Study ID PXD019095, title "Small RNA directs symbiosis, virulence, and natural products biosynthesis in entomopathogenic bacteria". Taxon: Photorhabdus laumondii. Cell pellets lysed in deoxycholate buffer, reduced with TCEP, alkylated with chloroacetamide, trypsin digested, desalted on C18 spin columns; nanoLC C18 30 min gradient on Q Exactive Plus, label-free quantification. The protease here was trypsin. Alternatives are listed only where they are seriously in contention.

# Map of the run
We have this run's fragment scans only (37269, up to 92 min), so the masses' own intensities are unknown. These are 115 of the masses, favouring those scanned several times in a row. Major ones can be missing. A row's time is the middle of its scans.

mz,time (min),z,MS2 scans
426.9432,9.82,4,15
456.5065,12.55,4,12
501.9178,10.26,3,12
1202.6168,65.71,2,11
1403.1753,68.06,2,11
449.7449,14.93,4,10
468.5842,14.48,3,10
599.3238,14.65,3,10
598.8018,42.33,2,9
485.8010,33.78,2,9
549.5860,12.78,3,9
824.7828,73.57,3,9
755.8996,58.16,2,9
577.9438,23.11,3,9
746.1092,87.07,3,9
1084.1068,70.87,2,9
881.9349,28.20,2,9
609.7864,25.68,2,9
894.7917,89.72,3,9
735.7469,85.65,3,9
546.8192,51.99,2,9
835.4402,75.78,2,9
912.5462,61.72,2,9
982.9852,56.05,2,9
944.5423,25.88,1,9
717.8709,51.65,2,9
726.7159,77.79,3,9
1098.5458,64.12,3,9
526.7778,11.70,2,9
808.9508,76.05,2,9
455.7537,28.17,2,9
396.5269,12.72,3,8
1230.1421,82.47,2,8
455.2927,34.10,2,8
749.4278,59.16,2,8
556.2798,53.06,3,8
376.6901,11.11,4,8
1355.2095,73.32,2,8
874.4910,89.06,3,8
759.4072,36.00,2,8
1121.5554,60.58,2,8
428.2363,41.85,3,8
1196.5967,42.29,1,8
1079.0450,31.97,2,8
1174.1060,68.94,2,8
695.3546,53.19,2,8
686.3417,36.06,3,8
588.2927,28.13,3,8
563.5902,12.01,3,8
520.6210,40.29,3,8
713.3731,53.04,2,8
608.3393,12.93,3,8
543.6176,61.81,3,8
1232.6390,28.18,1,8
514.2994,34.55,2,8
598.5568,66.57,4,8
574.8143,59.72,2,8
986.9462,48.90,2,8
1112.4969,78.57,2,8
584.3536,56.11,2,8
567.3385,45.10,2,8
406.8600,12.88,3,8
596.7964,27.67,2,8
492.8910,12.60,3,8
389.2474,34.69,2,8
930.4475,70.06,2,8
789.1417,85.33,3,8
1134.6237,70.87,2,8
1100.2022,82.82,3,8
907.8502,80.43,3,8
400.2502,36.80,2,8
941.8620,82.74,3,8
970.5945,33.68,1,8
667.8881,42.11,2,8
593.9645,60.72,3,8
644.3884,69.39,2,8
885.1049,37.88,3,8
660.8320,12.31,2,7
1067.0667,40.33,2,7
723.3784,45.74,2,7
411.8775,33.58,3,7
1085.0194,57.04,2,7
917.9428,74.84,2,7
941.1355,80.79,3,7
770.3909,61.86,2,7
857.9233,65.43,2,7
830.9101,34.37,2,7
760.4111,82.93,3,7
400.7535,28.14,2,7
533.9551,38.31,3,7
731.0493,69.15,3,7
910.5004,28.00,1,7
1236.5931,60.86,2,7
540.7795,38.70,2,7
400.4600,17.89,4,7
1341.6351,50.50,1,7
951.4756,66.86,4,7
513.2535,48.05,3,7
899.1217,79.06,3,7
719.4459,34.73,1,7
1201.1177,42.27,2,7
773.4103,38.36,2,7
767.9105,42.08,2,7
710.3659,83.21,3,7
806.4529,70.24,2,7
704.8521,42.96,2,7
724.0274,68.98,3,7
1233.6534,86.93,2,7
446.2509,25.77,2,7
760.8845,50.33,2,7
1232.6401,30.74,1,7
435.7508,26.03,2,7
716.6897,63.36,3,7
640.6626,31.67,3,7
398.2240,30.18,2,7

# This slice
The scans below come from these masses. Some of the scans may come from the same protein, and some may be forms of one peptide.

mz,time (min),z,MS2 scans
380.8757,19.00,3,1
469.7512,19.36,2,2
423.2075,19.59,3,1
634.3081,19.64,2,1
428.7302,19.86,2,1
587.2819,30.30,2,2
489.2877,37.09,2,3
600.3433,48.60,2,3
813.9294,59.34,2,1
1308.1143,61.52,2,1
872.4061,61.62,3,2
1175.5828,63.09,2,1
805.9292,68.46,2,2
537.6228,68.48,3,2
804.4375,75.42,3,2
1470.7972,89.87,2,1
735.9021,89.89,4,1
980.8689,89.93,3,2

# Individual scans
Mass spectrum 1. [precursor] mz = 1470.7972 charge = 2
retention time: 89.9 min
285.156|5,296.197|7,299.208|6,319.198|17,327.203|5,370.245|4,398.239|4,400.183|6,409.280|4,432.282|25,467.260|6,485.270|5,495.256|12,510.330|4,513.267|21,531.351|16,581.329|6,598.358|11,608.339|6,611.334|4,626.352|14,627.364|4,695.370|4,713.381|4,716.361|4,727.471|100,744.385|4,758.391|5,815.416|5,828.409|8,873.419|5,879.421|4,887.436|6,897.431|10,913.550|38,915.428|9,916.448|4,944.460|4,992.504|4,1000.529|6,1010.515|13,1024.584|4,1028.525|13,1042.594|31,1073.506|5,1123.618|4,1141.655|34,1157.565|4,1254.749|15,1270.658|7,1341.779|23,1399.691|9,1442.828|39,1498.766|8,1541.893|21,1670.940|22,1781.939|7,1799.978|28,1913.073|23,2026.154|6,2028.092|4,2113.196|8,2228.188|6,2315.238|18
Ranking:
#1 LGGVADISDSLLEEVTSLVEWPVVLTAK: 0.99
Explained peaks:
- y7, 727.471
- y13, 1442.828
- y8, 913.550
- y9, 1042.594
- y4, 432.282
- y17, 1913.073
- y12, 1341.779
- y15, 1670.940
- b6, 513.267
- y14, 1541.893
- y21, 2315.238
- y3, 319.198
- y5, 531.351
- y11, 1254.749
- b7, 626.352
- b11-H2O, 1010.515
- b11, 1028.525
- b6-H2O, 495.256
- a7, 598.358
- b10-H2O, 897.431
- b14, 1399.691
- b9, 828.409
- y19, 2113.196
- b15, 1498.766
- b13, 1270.658
- internal-PVV, 296.197
- y18, 2026.154
- a11, 1000.529
- b7-H2O, 608.339
- y20, 2228.188
- a4, 299.208
- b4, 327.203
- a6, 485.270
- internal-GGVA, 285.156
- b5, 398.239
- b8-H2O, 695.370
- b7 isotope, 627.364
- b8, 713.381
- a5, 370.245
- internal-PVVLT, 510.330
- internal-PVVL, 409.280
- y9-H2O, 1024.584

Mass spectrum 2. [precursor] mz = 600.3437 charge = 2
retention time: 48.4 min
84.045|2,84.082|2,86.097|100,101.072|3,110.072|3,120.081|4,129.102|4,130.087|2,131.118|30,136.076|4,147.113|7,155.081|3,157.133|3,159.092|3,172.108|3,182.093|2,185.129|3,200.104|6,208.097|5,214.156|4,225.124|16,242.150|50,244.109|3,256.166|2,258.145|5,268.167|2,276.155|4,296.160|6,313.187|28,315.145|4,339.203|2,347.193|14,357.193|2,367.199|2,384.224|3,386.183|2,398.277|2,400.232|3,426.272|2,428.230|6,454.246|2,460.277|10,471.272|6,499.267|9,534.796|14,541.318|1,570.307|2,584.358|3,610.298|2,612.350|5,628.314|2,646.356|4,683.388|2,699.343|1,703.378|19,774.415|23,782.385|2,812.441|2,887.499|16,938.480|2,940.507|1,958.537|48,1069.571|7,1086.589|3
Ranking:
#1 IQALAGWIAEK: 0.99
Explained peaks:
- imm. L/I, 86.097
- b2, 242.150
- y9, 958.537
- b3, 313.187
- y7, 774.415
- y6, 703.378
- b2-NH3, 225.124
- y8, 887.499
- y3, 347.193
- y10-H2O²⁺, 534.796
- y4, 460.277
- y10-NH3, 1069.571
- y1, 147.113
- internal-QA, 200.104
- b3-NH3, 296.160
- internal-LAGW, 428.230
- y2-H2O, 258.145
- internal-AGW, 315.145
- a2, 214.156
- y5, 646.356
- y2, 276.155
- y1-H2O, 129.102
- imm. Q, 101.072
- internal-AL, 185.129
- imm. W, 159.092
- internal-QALA, 384.224
- internal-QA-CO, 172.108
- y10, 1086.589
- internal-GW, 244.109
- internal-AL-CO, 157.133
- imm. K-NH3, 84.082
- y1-NH3, 130.087
- a4, 398.277
- imm. E-H2O, 84.045
- b4, 426.272
- internal-GWI, 357.193
- internal-ALA, 256.166

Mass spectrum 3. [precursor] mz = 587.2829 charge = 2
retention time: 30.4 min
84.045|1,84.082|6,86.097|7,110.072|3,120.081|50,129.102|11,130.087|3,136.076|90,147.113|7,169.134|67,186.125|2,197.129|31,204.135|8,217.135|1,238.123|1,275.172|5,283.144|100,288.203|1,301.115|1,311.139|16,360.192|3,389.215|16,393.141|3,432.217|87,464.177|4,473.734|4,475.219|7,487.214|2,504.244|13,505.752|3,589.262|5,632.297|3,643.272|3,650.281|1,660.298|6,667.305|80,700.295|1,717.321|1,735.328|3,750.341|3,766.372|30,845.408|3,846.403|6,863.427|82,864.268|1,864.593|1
Ranking:
#1 YFPVYDNAGK: 0.99
Explained peaks:
- a2, 283.144
- imm. Y, 136.076
- y8²⁺, 432.217
- y8, 863.427
- y6, 667.305
- internal-PV-CO, 169.134
- imm. F, 120.081
- internal-PV, 197.129
- y7, 766.372
- y4, 389.215
- b2, 311.139
- y5, 504.244
- y1-H2O, 129.102
- y2, 204.135
- y1, 147.113
- internal-PVYD, 475.219
- imm. K-NH3, 84.082
- y8-NH3, 846.403
- internal-PVYDNA, 660.298
- internal-PVYDN, 589.262
- y3, 275.172
- internal-YDNA, 464.177
- y8-H2O, 845.408
- internal-YDN, 393.141
- internal-PVY, 360.192
- y9²⁺, 505.752
- y1-NH3, 130.087
- y5-NH3, 487.214
- y2-H2O, 186.125
- y6-NH3, 650.281
- internal-DNA, 301.115

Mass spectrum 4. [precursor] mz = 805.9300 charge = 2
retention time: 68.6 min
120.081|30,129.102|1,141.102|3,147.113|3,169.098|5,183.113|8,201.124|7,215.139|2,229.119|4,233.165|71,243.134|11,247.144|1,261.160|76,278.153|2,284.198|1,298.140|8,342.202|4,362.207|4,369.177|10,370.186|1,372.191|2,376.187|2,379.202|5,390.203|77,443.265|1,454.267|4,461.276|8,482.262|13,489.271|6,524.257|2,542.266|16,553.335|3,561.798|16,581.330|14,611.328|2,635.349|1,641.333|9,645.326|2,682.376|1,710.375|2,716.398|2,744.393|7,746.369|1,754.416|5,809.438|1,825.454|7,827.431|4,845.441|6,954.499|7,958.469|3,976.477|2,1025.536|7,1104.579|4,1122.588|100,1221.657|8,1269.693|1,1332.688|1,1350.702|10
Ranking:
#1 FLEVPAEALVYTMK: 0.99
Explained peaks:
- y10, 1122.588
- b3, 390.203
- b2, 261.160
- a2, 233.165
- imm. F, 120.081
- y4, 542.266
- y10²⁺, 561.798
- internal-PAEALV, 581.330
- internal-PAEAL, 482.262
- internal-LE, 243.134
- y12, 1350.702
- internal-PAEA, 369.177
- y5, 641.333
- y11, 1221.657
- internal-PAE, 298.140
- a4, 461.276
- internal-EV-CO, 201.124
- y7, 825.454
- y9, 1025.536
- y8, 954.499
- b4, 489.271
- internal-PA, 169.098
- y6, 754.416
- y3, 379.202
- internal-LEV, 342.202
- internal-EV, 229.119
- a3, 362.207
- y10-H2O, 1104.579
- internal-PA-CO, 141.102
- y1, 147.113
- y11²⁺, 611.328
- b3-H2O, 372.191
- y4-H2O, 524.257
- y2, 278.153
- internal-LE-CO, 215.139
- y12-H2O, 1332.688
- y1-H2O, 129.102
- internal-PAEA isotope, 370.186
- internal-ALV, 284.198

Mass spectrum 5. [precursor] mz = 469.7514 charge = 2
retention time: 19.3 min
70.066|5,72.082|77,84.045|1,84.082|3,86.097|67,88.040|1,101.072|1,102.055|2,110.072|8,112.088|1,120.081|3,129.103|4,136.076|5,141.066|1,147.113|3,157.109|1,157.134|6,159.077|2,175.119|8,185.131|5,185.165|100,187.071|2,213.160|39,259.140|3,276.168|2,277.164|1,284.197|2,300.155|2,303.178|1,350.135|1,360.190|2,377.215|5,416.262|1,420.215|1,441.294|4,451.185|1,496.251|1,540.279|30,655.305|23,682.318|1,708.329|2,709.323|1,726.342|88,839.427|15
Ranking:
#1 VLADYTTR: 0.99
Explained peaks:
- a2, 185.165
- y6, 726.342
- imm. V, 72.082
- imm. L/I, 86.097
- b2, 213.160
- y4, 540.279
- y5, 655.305
- y7, 839.427
- y1, 175.119
- internal-LA-CO, 157.134
- y3, 377.215
- internal-LA, 185.131
- imm. Y, 136.076
- y2-NH3, 259.140
- y3-NH3, 360.190
- internal-AD, 187.071
- b3, 284.197
- y2, 276.168
- internal-AD-CO, 159.077
- internal-LAD, 300.155
- y6-H2O, 708.329
- y6-NH3, 709.323
- internal-ADYT, 451.185
- imm. R-NH3, 112.088
- y7²⁺, 420.215
- internal-ADY, 350.135
- y1-H2O, 157.109
- imm. D, 88.040

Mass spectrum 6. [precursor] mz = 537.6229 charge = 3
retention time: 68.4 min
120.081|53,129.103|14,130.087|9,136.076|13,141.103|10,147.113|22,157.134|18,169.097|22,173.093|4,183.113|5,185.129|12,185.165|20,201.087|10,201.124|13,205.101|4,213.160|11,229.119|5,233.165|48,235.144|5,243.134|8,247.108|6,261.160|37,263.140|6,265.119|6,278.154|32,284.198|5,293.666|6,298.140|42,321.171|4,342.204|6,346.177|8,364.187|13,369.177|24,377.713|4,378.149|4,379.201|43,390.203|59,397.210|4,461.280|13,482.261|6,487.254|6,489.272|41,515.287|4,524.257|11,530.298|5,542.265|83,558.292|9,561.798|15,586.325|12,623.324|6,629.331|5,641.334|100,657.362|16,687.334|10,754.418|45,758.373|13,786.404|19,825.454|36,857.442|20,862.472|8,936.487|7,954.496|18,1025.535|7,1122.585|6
The same neutral mass as scan 4, at another charge and at about the same time. The peaks in common include scan 4's y4, y5, y6, y7, y8, y9, y10 and y10²⁺.
Ranking:
#1 FLEVPAEALVYTMK: 0.99
Explained peaks:
- y5, 641.334
- y4, 542.265
- b3, 390.203
- imm. F, 120.081
- a2, 233.165
- y6, 754.418
- y3, 379.201
- internal-PAE, 298.140
- b4, 489.272
- b2, 261.160
- y7, 825.454
- y2, 278.154
- internal-PAEA, 369.177
- internal-PA, 169.097
- y1, 147.113
- b8, 857.442
- internal-LV-CO, 185.165
- b7, 786.404
- internal-AL-CO, 157.134
- y8, 954.496
- b6, 657.362
- y10²⁺, 561.798
- y1-H2O, 129.103
- a4, 461.280
- imm. Y, 136.076
- internal-EV-CO, 201.124
- internal-VYT, 364.187
- internal-AL, 185.129
- b5, 586.325
- y4-H2O, 524.257
- internal-LV, 213.160
- internal-PA-CO, 141.103
- internal-AE, 201.087
- y1-NH3, 130.087
- internal-LE, 243.134
- internal-VYT-H2O, 346.177
- y9, 1025.535
- y8-H2O, 936.487
- y10, 1122.585
- internal-PAEAL, 482.261
- internal-YT, 265.119
- internal-VY, 263.140
- y5-H2O, 623.324
- internal-LEV, 342.204
- internal-YT-H2O, 247.108
- internal-ALV, 284.198
- internal-EV, 229.119
- internal-VY-CO, 235.144
- y6²⁺, 377.713
- y5²⁺, 321.171
- internal-EVPA, 397.210
- internal-AE-CO, 173.093

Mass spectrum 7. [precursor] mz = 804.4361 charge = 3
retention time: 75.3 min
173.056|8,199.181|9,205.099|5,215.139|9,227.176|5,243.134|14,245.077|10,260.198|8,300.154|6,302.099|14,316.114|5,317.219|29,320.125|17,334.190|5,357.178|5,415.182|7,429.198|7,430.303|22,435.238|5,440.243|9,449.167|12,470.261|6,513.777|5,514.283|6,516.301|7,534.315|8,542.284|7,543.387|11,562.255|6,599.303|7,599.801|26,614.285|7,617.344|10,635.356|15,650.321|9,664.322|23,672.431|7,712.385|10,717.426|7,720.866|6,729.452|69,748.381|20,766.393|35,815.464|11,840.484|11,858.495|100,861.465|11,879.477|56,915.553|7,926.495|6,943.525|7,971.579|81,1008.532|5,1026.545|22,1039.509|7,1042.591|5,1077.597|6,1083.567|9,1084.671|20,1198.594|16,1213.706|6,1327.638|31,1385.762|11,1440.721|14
Ranking:
#1 PVHTVTMLFGDELIEGEILGIK: 0.99
Explained peaks:
- y8, 858.495
- y9, 971.579
- y7, 729.452
- b8, 879.477
- b7, 766.393
- b12, 1327.638
- y3, 317.219
- b11²⁺, 599.801
- b12²⁺, 664.322
- b9, 1026.545
- y4, 430.303
- y10, 1084.671
- b7-H2O, 748.381
- internal-FGD, 320.125
- b11, 1198.594
- b6, 635.356
- internal-EL, 243.134
- b13, 1440.721
- internal-GDE, 302.099
- internal-FGDE, 449.167
- b8-H2O, 861.465
- y13, 1385.762
- y8-H2O, 840.484
- y5, 543.387
- internal-DE, 245.077
- b6-H2O, 617.344
- internal-EL-CO, 215.139
- internal-LI-CO, 199.181
- b8²⁺, 440.243
- b10, 1083.567
- internal-GD, 173.056
- y2, 260.198
- internal-GDEL, 415.182
- y6, 672.431
- b10²⁺, 542.284
- internal-IEGE, 429.198
- b13²⁺, 720.866
- y11, 1213.706
- internal-IEG, 300.154
- b9²⁺ isotope, 514.283
- internal-EGE, 316.114
- b9²⁺, 513.777
- b4, 435.238
- internal-FG, 205.099
- internal-LI, 227.176
- b9-H2O, 1008.532
- b3, 334.190

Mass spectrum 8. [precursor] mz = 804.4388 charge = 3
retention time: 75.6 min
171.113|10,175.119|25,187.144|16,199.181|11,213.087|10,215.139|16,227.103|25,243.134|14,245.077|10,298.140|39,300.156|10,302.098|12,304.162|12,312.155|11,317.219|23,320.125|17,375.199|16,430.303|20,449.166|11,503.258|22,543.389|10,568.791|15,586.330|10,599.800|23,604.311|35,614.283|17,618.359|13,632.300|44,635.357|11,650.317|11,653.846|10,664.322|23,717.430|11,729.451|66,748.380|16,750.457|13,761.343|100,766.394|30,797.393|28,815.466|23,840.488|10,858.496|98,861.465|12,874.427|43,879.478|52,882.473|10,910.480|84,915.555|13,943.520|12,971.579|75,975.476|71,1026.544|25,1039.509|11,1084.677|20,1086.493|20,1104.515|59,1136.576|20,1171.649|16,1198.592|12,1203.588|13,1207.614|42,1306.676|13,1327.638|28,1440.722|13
The same precursor as scan 7 and at about the same time. Shared peaks include scan 7's b12²⁺, b13, y3, y4, y5, y7, y8 and y9.
Ranking:
#1 PVHTVTMLFGDELIEGEILGIK: 0.99
Explained peaks:
- y8, 858.496
- y9, 971.579
- y7, 729.451
- b8, 879.478
- b7, 766.394
- b12, 1327.638
- b9, 1026.544
- b12²⁺, 664.322
- y3, 317.219
- b11²⁺, 599.800
- y4, 430.303
- internal-FGD, 320.125
- b7-H2O, 748.380
- b13, 1440.722
- b11, 1198.592
- internal-GDE, 302.098
- b8-H2O, 861.465
- b6, 635.357
- internal-FGDE, 449.166
- y5, 543.389
- y8-H2O, 840.488
- internal-IEG, 300.156

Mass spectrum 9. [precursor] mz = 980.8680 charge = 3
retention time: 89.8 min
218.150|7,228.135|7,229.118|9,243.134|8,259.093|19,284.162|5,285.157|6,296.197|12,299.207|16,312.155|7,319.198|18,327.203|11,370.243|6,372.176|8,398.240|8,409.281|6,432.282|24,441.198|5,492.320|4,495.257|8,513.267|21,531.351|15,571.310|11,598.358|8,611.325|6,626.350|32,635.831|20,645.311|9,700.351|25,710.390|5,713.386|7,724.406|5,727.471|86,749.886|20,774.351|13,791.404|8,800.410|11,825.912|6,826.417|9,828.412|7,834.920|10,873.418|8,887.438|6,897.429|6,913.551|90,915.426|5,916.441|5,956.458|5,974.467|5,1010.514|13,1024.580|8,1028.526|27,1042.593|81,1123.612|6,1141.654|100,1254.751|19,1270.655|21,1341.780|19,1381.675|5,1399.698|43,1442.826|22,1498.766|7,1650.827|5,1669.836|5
Same neutral mass as scan 1, at another charge and at about the same time. The peaks in common include scan 1's y4, y5, y7, y8, y9, y11, y12 and y13.
Ranking:
#1 LGGVADISDSLLEEVTSLVEWPVVLTAK: 0.99
Explained peaks:
- y8, 913.551
- y7, 727.471
- y9, 1042.593
- b14, 1399.698
- b7, 626.350
- b11, 1028.526
- y4, 432.282
- y13, 1442.826
- b13, 1270.655
- b6, 513.267
- internal-EE, 259.093
- y12, 1341.780
- y11, 1254.751
- y3, 319.198
- a4, 299.207
- y5, 531.351
- b11-H2O, 1010.514
- internal-PVV, 296.197
- a9, 800.410
- b4, 327.203
- internal-DI, 229.118
- internal-LE, 243.134
- a7, 598.358
- y9-H2O, 1024.580
- b6-H2O, 495.257
- b5, 398.240
- internal-LEE, 372.176
- b9, 828.412
- b3, 228.135
- y2, 218.150
- b15, 1498.766
- b8, 713.386
- b10-H2O, 897.429
- a5, 370.243
- internal-GGVA, 285.157
- internal-PVVL, 409.281
- b14-H2O, 1381.675

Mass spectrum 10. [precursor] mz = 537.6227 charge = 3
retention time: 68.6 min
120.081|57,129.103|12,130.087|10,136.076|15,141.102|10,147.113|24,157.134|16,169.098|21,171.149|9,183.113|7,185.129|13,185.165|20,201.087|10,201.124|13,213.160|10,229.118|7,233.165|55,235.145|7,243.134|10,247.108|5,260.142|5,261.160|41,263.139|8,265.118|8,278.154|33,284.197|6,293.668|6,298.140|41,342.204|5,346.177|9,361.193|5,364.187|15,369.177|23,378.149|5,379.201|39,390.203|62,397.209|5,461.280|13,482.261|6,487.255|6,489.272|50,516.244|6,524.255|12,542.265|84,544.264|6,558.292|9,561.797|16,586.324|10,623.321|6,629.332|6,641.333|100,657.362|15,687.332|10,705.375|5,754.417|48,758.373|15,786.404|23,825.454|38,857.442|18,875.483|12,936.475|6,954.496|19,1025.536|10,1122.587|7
Same precursor as scan 6 and at about the same time. Shared peaks include scan 6's y4, y5, y6, y7, y8, y9, y10 and y10²⁺.
Ranking:
#1 FLEVPAEALVYTMK: 0.99
Explained peaks:
- y5, 641.333
- y4, 542.265
- b3, 390.203
- imm. F, 120.081
- a2, 233.165
- b4, 489.272
- y6, 754.417
- b2, 261.160
- internal-PAE, 298.140
- y3, 379.201
- y7, 825.454
- y2, 278.154
- y1, 147.113
- b7, 786.404
- internal-PAEA, 369.177
- internal-PA, 169.098
- internal-LV-CO, 185.165
- y8, 954.496
- b8, 857.442
- y10²⁺, 561.797
- internal-AL-CO, 157.134
- imm. Y, 136.076
- b6, 657.362
- internal-VYT, 364.187
- internal-EV-CO, 201.124
- a4, 461.280
- internal-AL, 185.129
- y1-H2O, 129.103
- y4-H2O, 524.255
- internal-PA-CO, 141.102
- b5, 586.324
- internal-AE, 201.087
- y9, 1025.536
- internal-LV, 213.160
- internal-LE, 243.134
- y1-NH3, 130.087
- internal-VYT-H2O, 346.177
- internal-VY, 263.139
- internal-YT, 265.118
- internal-EV, 229.118
- internal-VY-CO, 235.145
- y10, 1122.587
- internal-PAEAL, 482.261
- internal-ALV, 284.197
- y5-H2O, 623.321
- internal-LEV, 342.204
- internal-EVPA, 397.209
- internal-YT-H2O, 247.108
- y2-H2O, 260.142
- y3-H2O, 361.193

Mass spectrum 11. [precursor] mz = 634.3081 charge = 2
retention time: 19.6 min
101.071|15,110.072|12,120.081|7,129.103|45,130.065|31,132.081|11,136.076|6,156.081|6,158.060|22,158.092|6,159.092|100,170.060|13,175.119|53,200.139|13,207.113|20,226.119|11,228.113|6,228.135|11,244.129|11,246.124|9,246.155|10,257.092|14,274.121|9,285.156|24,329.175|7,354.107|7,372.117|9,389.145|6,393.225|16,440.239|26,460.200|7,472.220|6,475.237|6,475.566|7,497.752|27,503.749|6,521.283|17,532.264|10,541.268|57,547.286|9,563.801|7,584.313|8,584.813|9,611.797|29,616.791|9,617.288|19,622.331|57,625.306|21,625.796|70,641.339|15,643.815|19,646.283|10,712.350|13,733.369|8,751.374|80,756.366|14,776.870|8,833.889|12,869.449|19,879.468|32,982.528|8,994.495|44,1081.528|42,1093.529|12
Ranking:
#1 WSDKETQFAR: 0.99
Explained peaks:
- imm. W, 159.092
- y6, 751.374
- prec-NH3²⁺, 625.796
- y5, 622.331
- y9²⁺, 541.268
- y1, 175.119
- y8, 994.495
- y9, 1081.528
- y7, 879.468
- y8²⁺, 497.752
- y7²⁺, 440.239
- prec-H2O²⁺, 625.306
- y4, 521.283
- y3, 393.225
- imm. Q, 101.071
- internal-DK, 244.129
- y9-H2O²⁺, 532.264
- y2, 246.155
- b5, 646.283
- b2, 274.121
- a2, 246.124
- y6-H2O, 733.369
- internal-SDKE, 460.200
- imm. F, 120.081
- y1-NH3, 158.092
- b3, 389.145

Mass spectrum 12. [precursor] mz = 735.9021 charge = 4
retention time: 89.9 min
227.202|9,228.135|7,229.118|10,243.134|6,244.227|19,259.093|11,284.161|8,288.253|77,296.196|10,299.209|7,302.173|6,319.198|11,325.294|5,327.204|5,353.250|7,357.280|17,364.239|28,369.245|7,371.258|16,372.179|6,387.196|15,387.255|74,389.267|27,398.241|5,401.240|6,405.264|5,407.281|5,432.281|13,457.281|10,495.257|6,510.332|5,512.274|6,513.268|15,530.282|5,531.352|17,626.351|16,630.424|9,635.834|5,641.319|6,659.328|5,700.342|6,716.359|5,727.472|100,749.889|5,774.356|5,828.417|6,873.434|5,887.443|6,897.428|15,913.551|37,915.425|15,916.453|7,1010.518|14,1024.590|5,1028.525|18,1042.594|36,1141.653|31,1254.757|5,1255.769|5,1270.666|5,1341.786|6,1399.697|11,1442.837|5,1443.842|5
Same neutral mass as scan 1, at another charge and at about the same time. Recurring here: that scan's y4, y5, y7, y8, y9, y11, y12 and y13.
Ranking:
#1 LGGVADISDSLLEEVTSLVEWPVVLTAK: 0.99
Explained peaks:
- y7, 727.472
- y8, 913.551
- y9, 1042.594
- y7²⁺, 364.239
- b11, 1028.525
- y5, 531.352
- b7, 626.351
- b10-H2O, 897.428
- b6, 513.268
- b11-H2O, 1010.518
- y4, 432.281
- y3, 319.198
- b14, 1399.697
- internal-EE, 259.093
- y8²⁺, 457.281
- internal-PVV, 296.196
- internal-DI, 229.118
- y6, 630.424
- b3, 228.135
- a4, 299.209
- internal-LEE, 372.179
- internal-LE, 243.134
- b9, 828.417
- b6-H2O, 495.257
- internal-VTSL, 401.240
- y3-NH3, 302.173
- y12, 1341.786
- y13 isotope, 1443.842
- b13, 1270.666
- b5, 398.241
- y13, 1442.837
- y11 isotope, 1255.769
- y9-H2O, 1024.590
- internal-PVVLT, 510.332
- y11, 1254.757
- b4, 327.204

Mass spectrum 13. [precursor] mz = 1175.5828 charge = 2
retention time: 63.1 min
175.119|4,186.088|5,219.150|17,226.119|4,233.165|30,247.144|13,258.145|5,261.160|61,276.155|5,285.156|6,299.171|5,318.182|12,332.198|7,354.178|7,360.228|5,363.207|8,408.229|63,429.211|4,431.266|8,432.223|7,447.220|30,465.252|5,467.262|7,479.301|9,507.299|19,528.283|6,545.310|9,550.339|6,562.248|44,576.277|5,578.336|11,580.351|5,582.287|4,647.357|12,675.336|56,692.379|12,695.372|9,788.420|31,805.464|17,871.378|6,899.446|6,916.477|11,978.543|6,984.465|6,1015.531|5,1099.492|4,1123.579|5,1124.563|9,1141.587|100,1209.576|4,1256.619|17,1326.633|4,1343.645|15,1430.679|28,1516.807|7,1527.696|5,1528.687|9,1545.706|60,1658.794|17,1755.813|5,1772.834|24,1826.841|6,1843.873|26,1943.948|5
Ranking:
#1 FIFVANIDSSDPQQIIDGNEK: 0.99
Explained peaks:
- y10, 1141.587
- b3, 408.229
- b2, 261.160
- y14, 1545.706
- y6, 675.336
- y5, 562.248
- y7, 788.420
- a2, 233.165
- y4, 447.220
- y13, 1430.679
- y17, 1843.873
- y16, 1772.834
- b4, 507.299
- y15, 1658.794
- y11, 1256.619
- internal-FV-CO, 219.150
- b7, 805.464
- y12, 1343.645
- internal-FV, 247.144
- b6, 692.379
- internal-FVA, 318.182
- y8, 916.477
- b5, 578.336
- internal-PQQIID, 695.372
- y10-NH3, 1124.563
- a4, 479.301
- y14-NH3, 1528.687
- internal-IFVA, 431.266
- internal-PQQI, 467.262
- internal-PQQ, 354.178
- internal-FVAN, 432.223
- a5, 550.339
- internal-VAN, 285.156
- y8-NH3, 899.446
- y17-NH3, 1826.841
- b18-NH3, 1943.948
- internal-ANI, 299.171
- internal-IFV, 360.228
- y2, 276.155
- y10-H2O, 1123.579
- y14-H2O, 1527.696
- y2-H2O, 258.145
- internal-AN, 186.088
- internal-PQQII, 580.351
- y16-NH3, 1755.813
- y4-H2O, 429.211
- y12-NH3, 1326.633
- internal-PQ, 226.119
- b11, 1209.576

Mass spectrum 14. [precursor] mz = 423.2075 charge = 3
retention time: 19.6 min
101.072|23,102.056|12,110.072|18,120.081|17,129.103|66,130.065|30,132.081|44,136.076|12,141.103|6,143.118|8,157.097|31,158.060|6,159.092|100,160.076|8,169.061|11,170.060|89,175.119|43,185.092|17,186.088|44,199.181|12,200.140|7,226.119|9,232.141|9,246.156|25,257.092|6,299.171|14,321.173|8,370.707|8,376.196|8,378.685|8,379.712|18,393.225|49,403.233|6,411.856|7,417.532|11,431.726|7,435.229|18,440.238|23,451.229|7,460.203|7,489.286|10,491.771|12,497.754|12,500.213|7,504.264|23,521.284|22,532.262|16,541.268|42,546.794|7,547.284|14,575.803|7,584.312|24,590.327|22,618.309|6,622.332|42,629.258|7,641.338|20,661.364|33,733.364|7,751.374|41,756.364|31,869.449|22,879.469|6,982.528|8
The same neutral mass as scan 11, in a different charge state and at about the same time. The peaks in common include scan 11's y3, y4, y5, y6, y7, y7²⁺, y8²⁺ and y9²⁺.
Ranking:
#1 WSDKETQFAR: 0.99
Explained peaks:
- imm. W, 159.092
- y3, 393.225
- y1, 175.119
- y5, 622.332
- y9²⁺, 541.268
- y6, 751.374
- y2, 246.156
- imm. Q, 101.072
- y7²⁺, 440.238
- y4, 521.284
- imm. F, 120.081
- y9-H2O²⁺, 532.262
- imm. E, 102.056
- y8²⁺, 497.754
- prec-NH3³⁺, 417.532
- b5-NH3, 629.258
- internal-SDKE, 460.203
- y6-H2O, 733.364
- b4-NH3, 500.213
- y7-NH3²⁺, 431.726
- y7, 879.469

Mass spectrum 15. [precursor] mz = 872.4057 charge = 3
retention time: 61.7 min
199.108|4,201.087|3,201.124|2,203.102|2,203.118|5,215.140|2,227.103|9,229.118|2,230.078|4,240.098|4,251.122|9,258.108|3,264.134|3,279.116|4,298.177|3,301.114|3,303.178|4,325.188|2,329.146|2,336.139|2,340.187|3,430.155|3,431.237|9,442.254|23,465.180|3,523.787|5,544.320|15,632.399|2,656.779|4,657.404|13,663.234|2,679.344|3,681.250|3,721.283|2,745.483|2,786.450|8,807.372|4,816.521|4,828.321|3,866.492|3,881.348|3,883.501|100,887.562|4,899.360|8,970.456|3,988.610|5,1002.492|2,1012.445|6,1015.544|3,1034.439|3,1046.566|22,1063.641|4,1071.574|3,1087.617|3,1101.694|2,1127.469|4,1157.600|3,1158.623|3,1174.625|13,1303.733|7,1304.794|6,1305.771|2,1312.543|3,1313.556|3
Ranking:
#1 FMGESEFAIDNAEQYPEILQQR: 0.99
Explained peaks:
- y7, 883.501
- y7²⁺, 442.254
- y8, 1046.566
- y4, 544.320
- y5, 657.404
- y9, 1174.625
- internal-PE, 227.103
- y3, 431.237
- a2, 251.122
- y6, 786.450
- b8, 899.360
- b9, 1012.445
- y8²⁺, 523.787
- y2, 303.178
- b10, 1127.469
- b2, 279.116
- internal-PE-CO, 199.108
- internal-EQ-H2O, 240.098
- internal-DN, 230.078
- b8-H2O, 881.348
- internal-PEI, 340.187
- b6, 681.250
- y9-NH3, 1157.600
- b4, 465.180
- b7, 828.321
- internal-DNAE, 430.155
- internal-EQ, 258.108
- internal-DNA, 301.114
- b12 isotope, 1313.556
- y11-NH3²⁺, 679.344
- b12, 1312.543
- internal-AE, 201.087
- internal-ID-CO, 201.124
- internal-ID, 229.118
- b3, 336.139
- internal-AEQ, 329.146

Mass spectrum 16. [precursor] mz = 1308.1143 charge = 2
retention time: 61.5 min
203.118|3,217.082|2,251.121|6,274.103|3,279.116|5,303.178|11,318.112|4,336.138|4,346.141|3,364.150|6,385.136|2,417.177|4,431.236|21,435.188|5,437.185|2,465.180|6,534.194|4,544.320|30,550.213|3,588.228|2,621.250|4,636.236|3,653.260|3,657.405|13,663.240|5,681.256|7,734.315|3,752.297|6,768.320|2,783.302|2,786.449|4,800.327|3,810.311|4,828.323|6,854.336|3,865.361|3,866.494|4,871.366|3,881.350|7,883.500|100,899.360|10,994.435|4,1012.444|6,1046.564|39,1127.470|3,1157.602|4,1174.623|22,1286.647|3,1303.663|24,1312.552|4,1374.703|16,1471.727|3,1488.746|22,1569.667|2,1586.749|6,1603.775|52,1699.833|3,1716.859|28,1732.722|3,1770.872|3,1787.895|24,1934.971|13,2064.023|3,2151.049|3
The same neutral mass as scan 15, in a different charge state and at about the same time. The peaks in common include scan 15's y2, y3, y4, y5, y6, y7, y8 and y9.
Ranking:
#1 FMGESEFAIDNAEQYPEILQQR: 0.99
Explained peaks:
- y7, 883.500
- y13, 1603.775
- y8, 1046.564
- y4, 544.320
- y14, 1716.859
- y15, 1787.895
- y10, 1303.663
- y9, 1174.623
- y12, 1488.746
- y3, 431.236
- y11, 1374.703
- y16, 1934.971
- y5, 657.405
- y2, 303.178
- b8, 899.360
- b6, 681.256
- b8-H2O, 881.350
- b4, 465.180
- b9, 1012.444
- a2, 251.121
- y13-NH3, 1586.749
- b7, 828.323
- internal-SEF, 364.150
- internal-SEFA, 435.188
- b6-H2O, 663.240
- b2, 279.116
- y6, 786.449
- y9-NH3, 1157.602
- b12, 1312.552
- internal-MGE, 318.112
- b7-H2O, 810.311
- b3, 336.138
- b9-H2O, 994.435
- a7, 800.327
- internal-SEF-H2O, 346.141
- y18, 2151.049
- b10, 1127.470
- y14-NH3, 1699.833
- y12-NH3, 1471.727
- b15, 1732.722
- y17, 2064.023
- y15-NH3, 1770.872
- internal-GES, 274.103
- y10-NH3, 1286.647
- a8, 871.366
- a6, 653.260
- internal-ES, 217.082
- b14, 1569.667
- a4, 437.185

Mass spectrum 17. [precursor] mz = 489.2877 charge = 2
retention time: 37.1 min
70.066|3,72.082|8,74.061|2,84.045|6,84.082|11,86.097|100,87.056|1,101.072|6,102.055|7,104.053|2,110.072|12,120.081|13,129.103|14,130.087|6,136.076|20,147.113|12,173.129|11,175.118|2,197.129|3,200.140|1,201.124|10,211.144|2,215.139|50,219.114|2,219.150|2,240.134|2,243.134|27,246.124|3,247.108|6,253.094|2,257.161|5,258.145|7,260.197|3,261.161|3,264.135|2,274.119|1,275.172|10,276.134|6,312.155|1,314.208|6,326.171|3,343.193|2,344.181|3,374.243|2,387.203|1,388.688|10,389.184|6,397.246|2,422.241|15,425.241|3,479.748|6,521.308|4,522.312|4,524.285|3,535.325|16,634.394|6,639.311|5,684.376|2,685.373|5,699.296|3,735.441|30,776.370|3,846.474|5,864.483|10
Ranking:
#1 LETVLFQK: 0.99
Explained peaks:
- imm. L/I, 86.097
- a2, 215.139
- y6, 735.441
- b2, 243.134
- y4, 535.325
- y3, 422.241
- y1-H2O, 129.103
- imm. F, 120.081
- y1, 147.113
- internal-TV-CO, 173.129
- imm. K-NH3, 84.082
- internal-TV, 201.124
- y2, 275.172
- y7, 864.483
- imm. V, 72.082
- y2-NH3, 258.145
- imm. E, 102.055
- internal-TVL, 314.208
- y5, 634.394
- imm. Q, 101.072
- imm. E-H2O, 84.045
- y1-NH3, 130.087
- internal-FQ, 276.134
- y7-H2O, 846.474
- y2-H2O, 257.161
- b3-H2O, 326.171
- b3, 344.181
- b4-H2O, 425.241
- internal-LF, 261.161
- imm. T, 74.061

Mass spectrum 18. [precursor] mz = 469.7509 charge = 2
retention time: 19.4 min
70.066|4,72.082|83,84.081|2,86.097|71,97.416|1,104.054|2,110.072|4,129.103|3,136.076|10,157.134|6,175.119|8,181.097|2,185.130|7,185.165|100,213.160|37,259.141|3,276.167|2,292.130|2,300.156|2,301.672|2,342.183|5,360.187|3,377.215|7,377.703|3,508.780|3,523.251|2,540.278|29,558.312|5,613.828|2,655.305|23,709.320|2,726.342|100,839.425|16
Same precursor as scan 5 and at about the same time. Recurring here: that scan's b2, y1, y2, y3, y4, y5, y6 and y7.
Ranking:
#1 VLADYTTR: 0.99
Explained peaks:
- y6, 726.342
- a2, 185.165
- imm. V, 72.082
- imm. L/I, 86.097
- b2, 213.160
- y4, 540.278
- y5, 655.305
- y7, 839.425
- imm. Y, 136.076
- y1, 175.119
- internal-LA, 185.130
- y3, 377.215
- internal-LA-CO, 157.134
- y2-NH3, 259.141
- y3-NH3, 360.187
- y2, 276.167
- internal-LAD, 300.156
- y6-NH3, 709.320
- y4-NH3, 523.251

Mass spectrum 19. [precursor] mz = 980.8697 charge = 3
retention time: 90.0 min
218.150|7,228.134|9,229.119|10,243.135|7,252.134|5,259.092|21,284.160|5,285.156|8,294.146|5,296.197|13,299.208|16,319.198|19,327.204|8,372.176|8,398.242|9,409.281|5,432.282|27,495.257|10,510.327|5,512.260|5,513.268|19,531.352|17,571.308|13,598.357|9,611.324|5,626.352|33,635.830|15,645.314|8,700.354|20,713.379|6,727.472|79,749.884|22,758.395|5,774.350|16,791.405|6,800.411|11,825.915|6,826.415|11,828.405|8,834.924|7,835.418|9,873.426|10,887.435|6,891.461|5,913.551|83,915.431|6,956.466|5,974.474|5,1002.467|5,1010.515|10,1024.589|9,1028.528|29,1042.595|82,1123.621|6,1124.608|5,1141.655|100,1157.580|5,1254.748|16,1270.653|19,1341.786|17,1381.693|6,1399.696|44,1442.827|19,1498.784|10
The same precursor as scan 9 and at about the same time. The peaks in common include scan 9's y4, y5, y7, y8, y9, y11, y12 and y13.
Ranking:
#1 LGGVADISDSLLEEVTSLVEWPVVLTAK: 0.99
Explained peaks:
- y8, 913.551
- y9, 1042.595
- y7, 727.472
- b14, 1399.696
- b7, 626.352
- b11, 1028.528
- y4, 432.282
- internal-EE, 259.092
- b13, 1270.653
- b6, 513.268
- y13, 1442.827
- y3, 319.198
- y12, 1341.786
- y5, 531.352
- y11, 1254.748
- a4, 299.208
- internal-PVV, 296.197
- a9, 800.411
- b11-H2O, 1010.515
- b6-H2O, 495.257
- internal-DI, 229.119
- a7, 598.357
- b3, 228.134
- b5, 398.242
- y9-H2O, 1024.589
- internal-LEE, 372.176
- b9, 828.405
- internal-GGVA, 285.156
- b4, 327.204
- internal-LE, 243.135
- y2, 218.150
- b8, 713.379
- b14-H2O, 1381.693
- internal-PVVL, 409.281
- internal-PVVLT, 510.327

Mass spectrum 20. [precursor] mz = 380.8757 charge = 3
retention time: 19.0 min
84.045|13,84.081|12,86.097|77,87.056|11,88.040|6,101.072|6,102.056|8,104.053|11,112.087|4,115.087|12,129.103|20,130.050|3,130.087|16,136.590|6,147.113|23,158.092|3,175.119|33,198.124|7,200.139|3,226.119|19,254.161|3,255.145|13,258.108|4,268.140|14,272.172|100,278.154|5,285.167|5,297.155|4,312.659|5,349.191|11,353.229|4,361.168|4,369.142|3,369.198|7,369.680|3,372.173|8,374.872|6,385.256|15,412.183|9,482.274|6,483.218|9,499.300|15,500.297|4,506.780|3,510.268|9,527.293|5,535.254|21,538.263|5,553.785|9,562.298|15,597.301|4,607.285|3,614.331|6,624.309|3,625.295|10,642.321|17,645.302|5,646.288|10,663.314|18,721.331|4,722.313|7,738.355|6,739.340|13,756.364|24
Ranking:
#1 QRLEDNLPR: 0.99
Explained peaks:
- y2, 272.172
- imm. L/I, 86.097
- y1, 175.119
- b6, 756.364
- b5, 642.321
- y3, 385.256
- y4, 499.300
- b2-NH3, 268.140
- b6-NH3, 739.340
- y2-NH3, 255.145
- imm. E-H2O, 84.045
- imm. N, 87.056
- b5-NH3, 625.295
- b4-NH3, 510.268
- imm. E, 102.056
- imm. D, 88.040
- y2²⁺, 136.590
- y4-NH3, 482.274
- b6-H2O, 738.355
- a1, 101.072
- prec-H2O³⁺, 374.872
- y5, 614.331
- b5-H2O²⁺, 312.659
- b2, 285.167
- b4, 527.293
- imm. R-NH3, 112.087
- y4 isotope, 500.297
- y5-NH3, 597.301
- y1-NH3, 158.092
- b5-H2O, 624.309
- b6-H2O²⁺, 369.680
- y8²⁺, 506.780
- y2-H2O, 254.161

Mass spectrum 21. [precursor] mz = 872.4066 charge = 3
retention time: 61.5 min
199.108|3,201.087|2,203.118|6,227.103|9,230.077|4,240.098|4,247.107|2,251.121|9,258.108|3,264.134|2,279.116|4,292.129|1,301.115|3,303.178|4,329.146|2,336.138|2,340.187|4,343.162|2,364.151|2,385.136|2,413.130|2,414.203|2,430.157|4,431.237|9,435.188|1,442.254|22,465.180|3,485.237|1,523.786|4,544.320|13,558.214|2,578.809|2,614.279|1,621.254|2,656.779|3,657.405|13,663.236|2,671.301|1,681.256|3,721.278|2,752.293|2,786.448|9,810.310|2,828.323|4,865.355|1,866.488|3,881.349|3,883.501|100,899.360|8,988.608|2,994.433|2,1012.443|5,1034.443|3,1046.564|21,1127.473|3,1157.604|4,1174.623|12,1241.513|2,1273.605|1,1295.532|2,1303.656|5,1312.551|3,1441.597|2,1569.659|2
The same precursor as scan 15 and at about the same time. Shared peaks include scan 15's y4, y5, y6, y7, y7²⁺, y8, y8²⁺ and y9.
Ranking:
#1 FMGESEFAIDNAEQYPEILQQR: 0.99
Explained peaks:
- y7, 883.501
- y7²⁺, 442.254
- y8, 1046.564
- y4, 544.320
- y5, 657.405
- y9, 1174.623
- y6, 786.448
- a2, 251.121
- internal-PE, 227.103
- y3, 431.237
- b8, 899.360
- b9, 1012.443
- y10, 1303.656
- y8²⁺, 523.786
- y2, 303.178
- internal-DN, 230.077
- internal-DNAE, 430.157
- b2, 279.116
- internal-EQ-H2O, 240.098
- b7, 828.323
- internal-PEI, 340.187
- y9-NH3, 1157.604
- b10, 1127.473
- internal-DNA, 301.115
- b12, 1312.551
- internal-PE-CO, 199.108
- b6, 681.256
- b4, 465.180
- b8-H2O, 881.349
- internal-EQ, 258.108
- internal-QY-CO, 264.134
- b9-H2O, 994.433
- internal-AE, 201.087
- internal-AEQ, 329.146
- internal-AIDN, 414.203
- b13, 1441.597
- b3, 336.138
- b11, 1241.513
- b12-NH3, 1295.532
- y9-H2O²⁺, 578.809
- b7-H2O, 810.310
- internal-SEF, 364.151
- b14, 1569.659
- internal-IDN, 343.162
- internal-SEFA, 435.188
- internal-QY, 292.129

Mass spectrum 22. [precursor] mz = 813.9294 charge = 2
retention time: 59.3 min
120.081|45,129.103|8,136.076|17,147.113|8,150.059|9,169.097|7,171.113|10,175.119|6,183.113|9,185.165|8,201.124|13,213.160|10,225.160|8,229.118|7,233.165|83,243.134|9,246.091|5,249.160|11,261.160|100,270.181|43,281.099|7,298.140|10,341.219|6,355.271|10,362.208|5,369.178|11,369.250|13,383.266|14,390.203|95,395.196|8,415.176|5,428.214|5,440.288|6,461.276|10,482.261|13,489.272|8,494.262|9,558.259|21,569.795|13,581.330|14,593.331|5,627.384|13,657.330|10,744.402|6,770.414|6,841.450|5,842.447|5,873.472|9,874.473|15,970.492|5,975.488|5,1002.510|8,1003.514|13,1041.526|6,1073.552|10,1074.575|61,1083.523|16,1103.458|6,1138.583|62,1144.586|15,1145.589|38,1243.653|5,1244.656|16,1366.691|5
Against scan 6, the neutral mass is about 16.00 Da heavier. Shared peaks include scan 6's b2, b3, b4 and y1. Moved by the same mass: scan 6's y3 to 395.196, y4 to 558.259, y5 to 657.330, y6 to 770.414, y7 to 841.450.
Ranking:
#1 FLEVPAEALVYTM(ox)K: 0.99
Explained peaks:
- b2, 261.160
- b3, 390.203
- a2, 233.165
- y10, 1138.583
- y10-CH4SO, 1074.575
- imm. F, 120.081
- y4, 558.259
- imm. Y, 136.076
- internal-PAEALV, 581.330
- y10²⁺, 569.795
- internal-PAEAL, 482.261
- internal-EV-CO, 201.124
- internal-PAEA, 369.178
- internal-LV, 213.160
- internal-PAE, 298.140
- y5, 657.330
- a4, 461.276
- y4-CH4SO, 494.262
- internal-LE, 243.134
- y3, 395.196
- b4, 489.272
- internal-LV-CO, 185.165
- y1-H2O, 129.103
- y1, 147.113
- internal-PA, 169.097
- internal-EV, 229.118
- y9, 1041.526
- y6, 770.414
- y5-CH4SO, 593.331
- y7 isotope, 842.447
- y7, 841.450
- a3, 362.208
- y12, 1366.691
Probably mixed in: IGVLVAAEGANEELIK (2+, m/z 813.46): b2 171.113, b3 270.181, b4 383.266, y8 873.472, y9 1002.510, y10 1073.552, y11 1144.586, y12 1243.653

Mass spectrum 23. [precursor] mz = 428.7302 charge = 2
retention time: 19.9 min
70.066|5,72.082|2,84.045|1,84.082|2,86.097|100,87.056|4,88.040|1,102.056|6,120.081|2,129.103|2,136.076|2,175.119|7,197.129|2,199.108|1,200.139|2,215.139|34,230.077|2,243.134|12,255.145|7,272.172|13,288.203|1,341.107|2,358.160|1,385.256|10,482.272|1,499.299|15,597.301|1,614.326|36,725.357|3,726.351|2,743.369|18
Relative to scan 20, the neutral mass is about 284.16 Da lighter. The peaks in common include scan 20's y1, y2, y3, y4 and y5. Moved by the same mass: scan 20's b4 to 243.134 (b2 here), b5 to 358.160 (b3 here).
Ranking:
#1 LEDNLPR: 0.99
Explained peaks:
- imm. L/I, 86.097
- y5, 614.326
- a2, 215.139
- y6, 743.369
- y4, 499.299
- y2, 272.172
- b2, 243.134
- y3, 385.256
- y2-NH3, 255.145
- y1, 175.119
- imm. E, 102.056
- imm. P, 70.066
- imm. N, 87.056
- y6-H2O, 725.357
- internal-DN, 230.077
- y6-H2O isotope, 726.351
- imm. E-H2O, 84.045
- y5-NH3, 597.301
- b3, 358.160
- imm. D, 88.040
- y4-NH3, 482.272

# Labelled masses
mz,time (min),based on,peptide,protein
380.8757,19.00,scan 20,QRLEDNLPR,glyS
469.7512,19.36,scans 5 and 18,VLADYTTR,glyS
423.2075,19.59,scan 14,WSDKETQFAR,glyS
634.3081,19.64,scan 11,WSDKETQFAR,glyS
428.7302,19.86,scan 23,LEDNLPR,glyS
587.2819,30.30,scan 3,YFPVYDNAGK,glyS
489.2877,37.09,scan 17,LETVLFQK,glyS
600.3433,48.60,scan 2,IQALAGWIAEK,glyS
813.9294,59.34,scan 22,FLEVPAEALVYTM(ox)K,glyS
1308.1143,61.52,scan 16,FMGESEFAIDNAEQYPEILQQR,glyS
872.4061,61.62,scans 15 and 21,FMGESEFAIDNAEQYPEILQQR,glyS
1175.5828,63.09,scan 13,FIFVANIDSSDPQQIIDGNEK,glyS
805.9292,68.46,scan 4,FLEVPAEALVYTMK,glyS
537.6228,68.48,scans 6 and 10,FLEVPAEALVYTMK,glyS
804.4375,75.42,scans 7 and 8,PVHTVTMLFGDELIEGEILGIK,glyS
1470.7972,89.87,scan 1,LGGVADISDSLLEEVTSLVEWPVVLTAK,glyS
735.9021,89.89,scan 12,LGGVADISDSLLEEVTSLVEWPVVLTAK,glyS
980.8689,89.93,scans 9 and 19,LGGVADISDSLLEEVTSLVEWPVVLTAK,glyS

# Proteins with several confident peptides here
- Scans 1, 2, 3, 4, 5, 6, 7, 8, 9, 10, 11, 12, 13, 14, 15, 16, 17, 18, 19, 20, 21, 22 and 23: 12 peptides of Glycine--tRNA ligase beta subunit (glyS, Q7MB99). These scans cover residues 150-181, 191-212, 215-222, 237-264, 269-282, 287-296, 301-321, 340-356 and 368-378 of its 689 residues.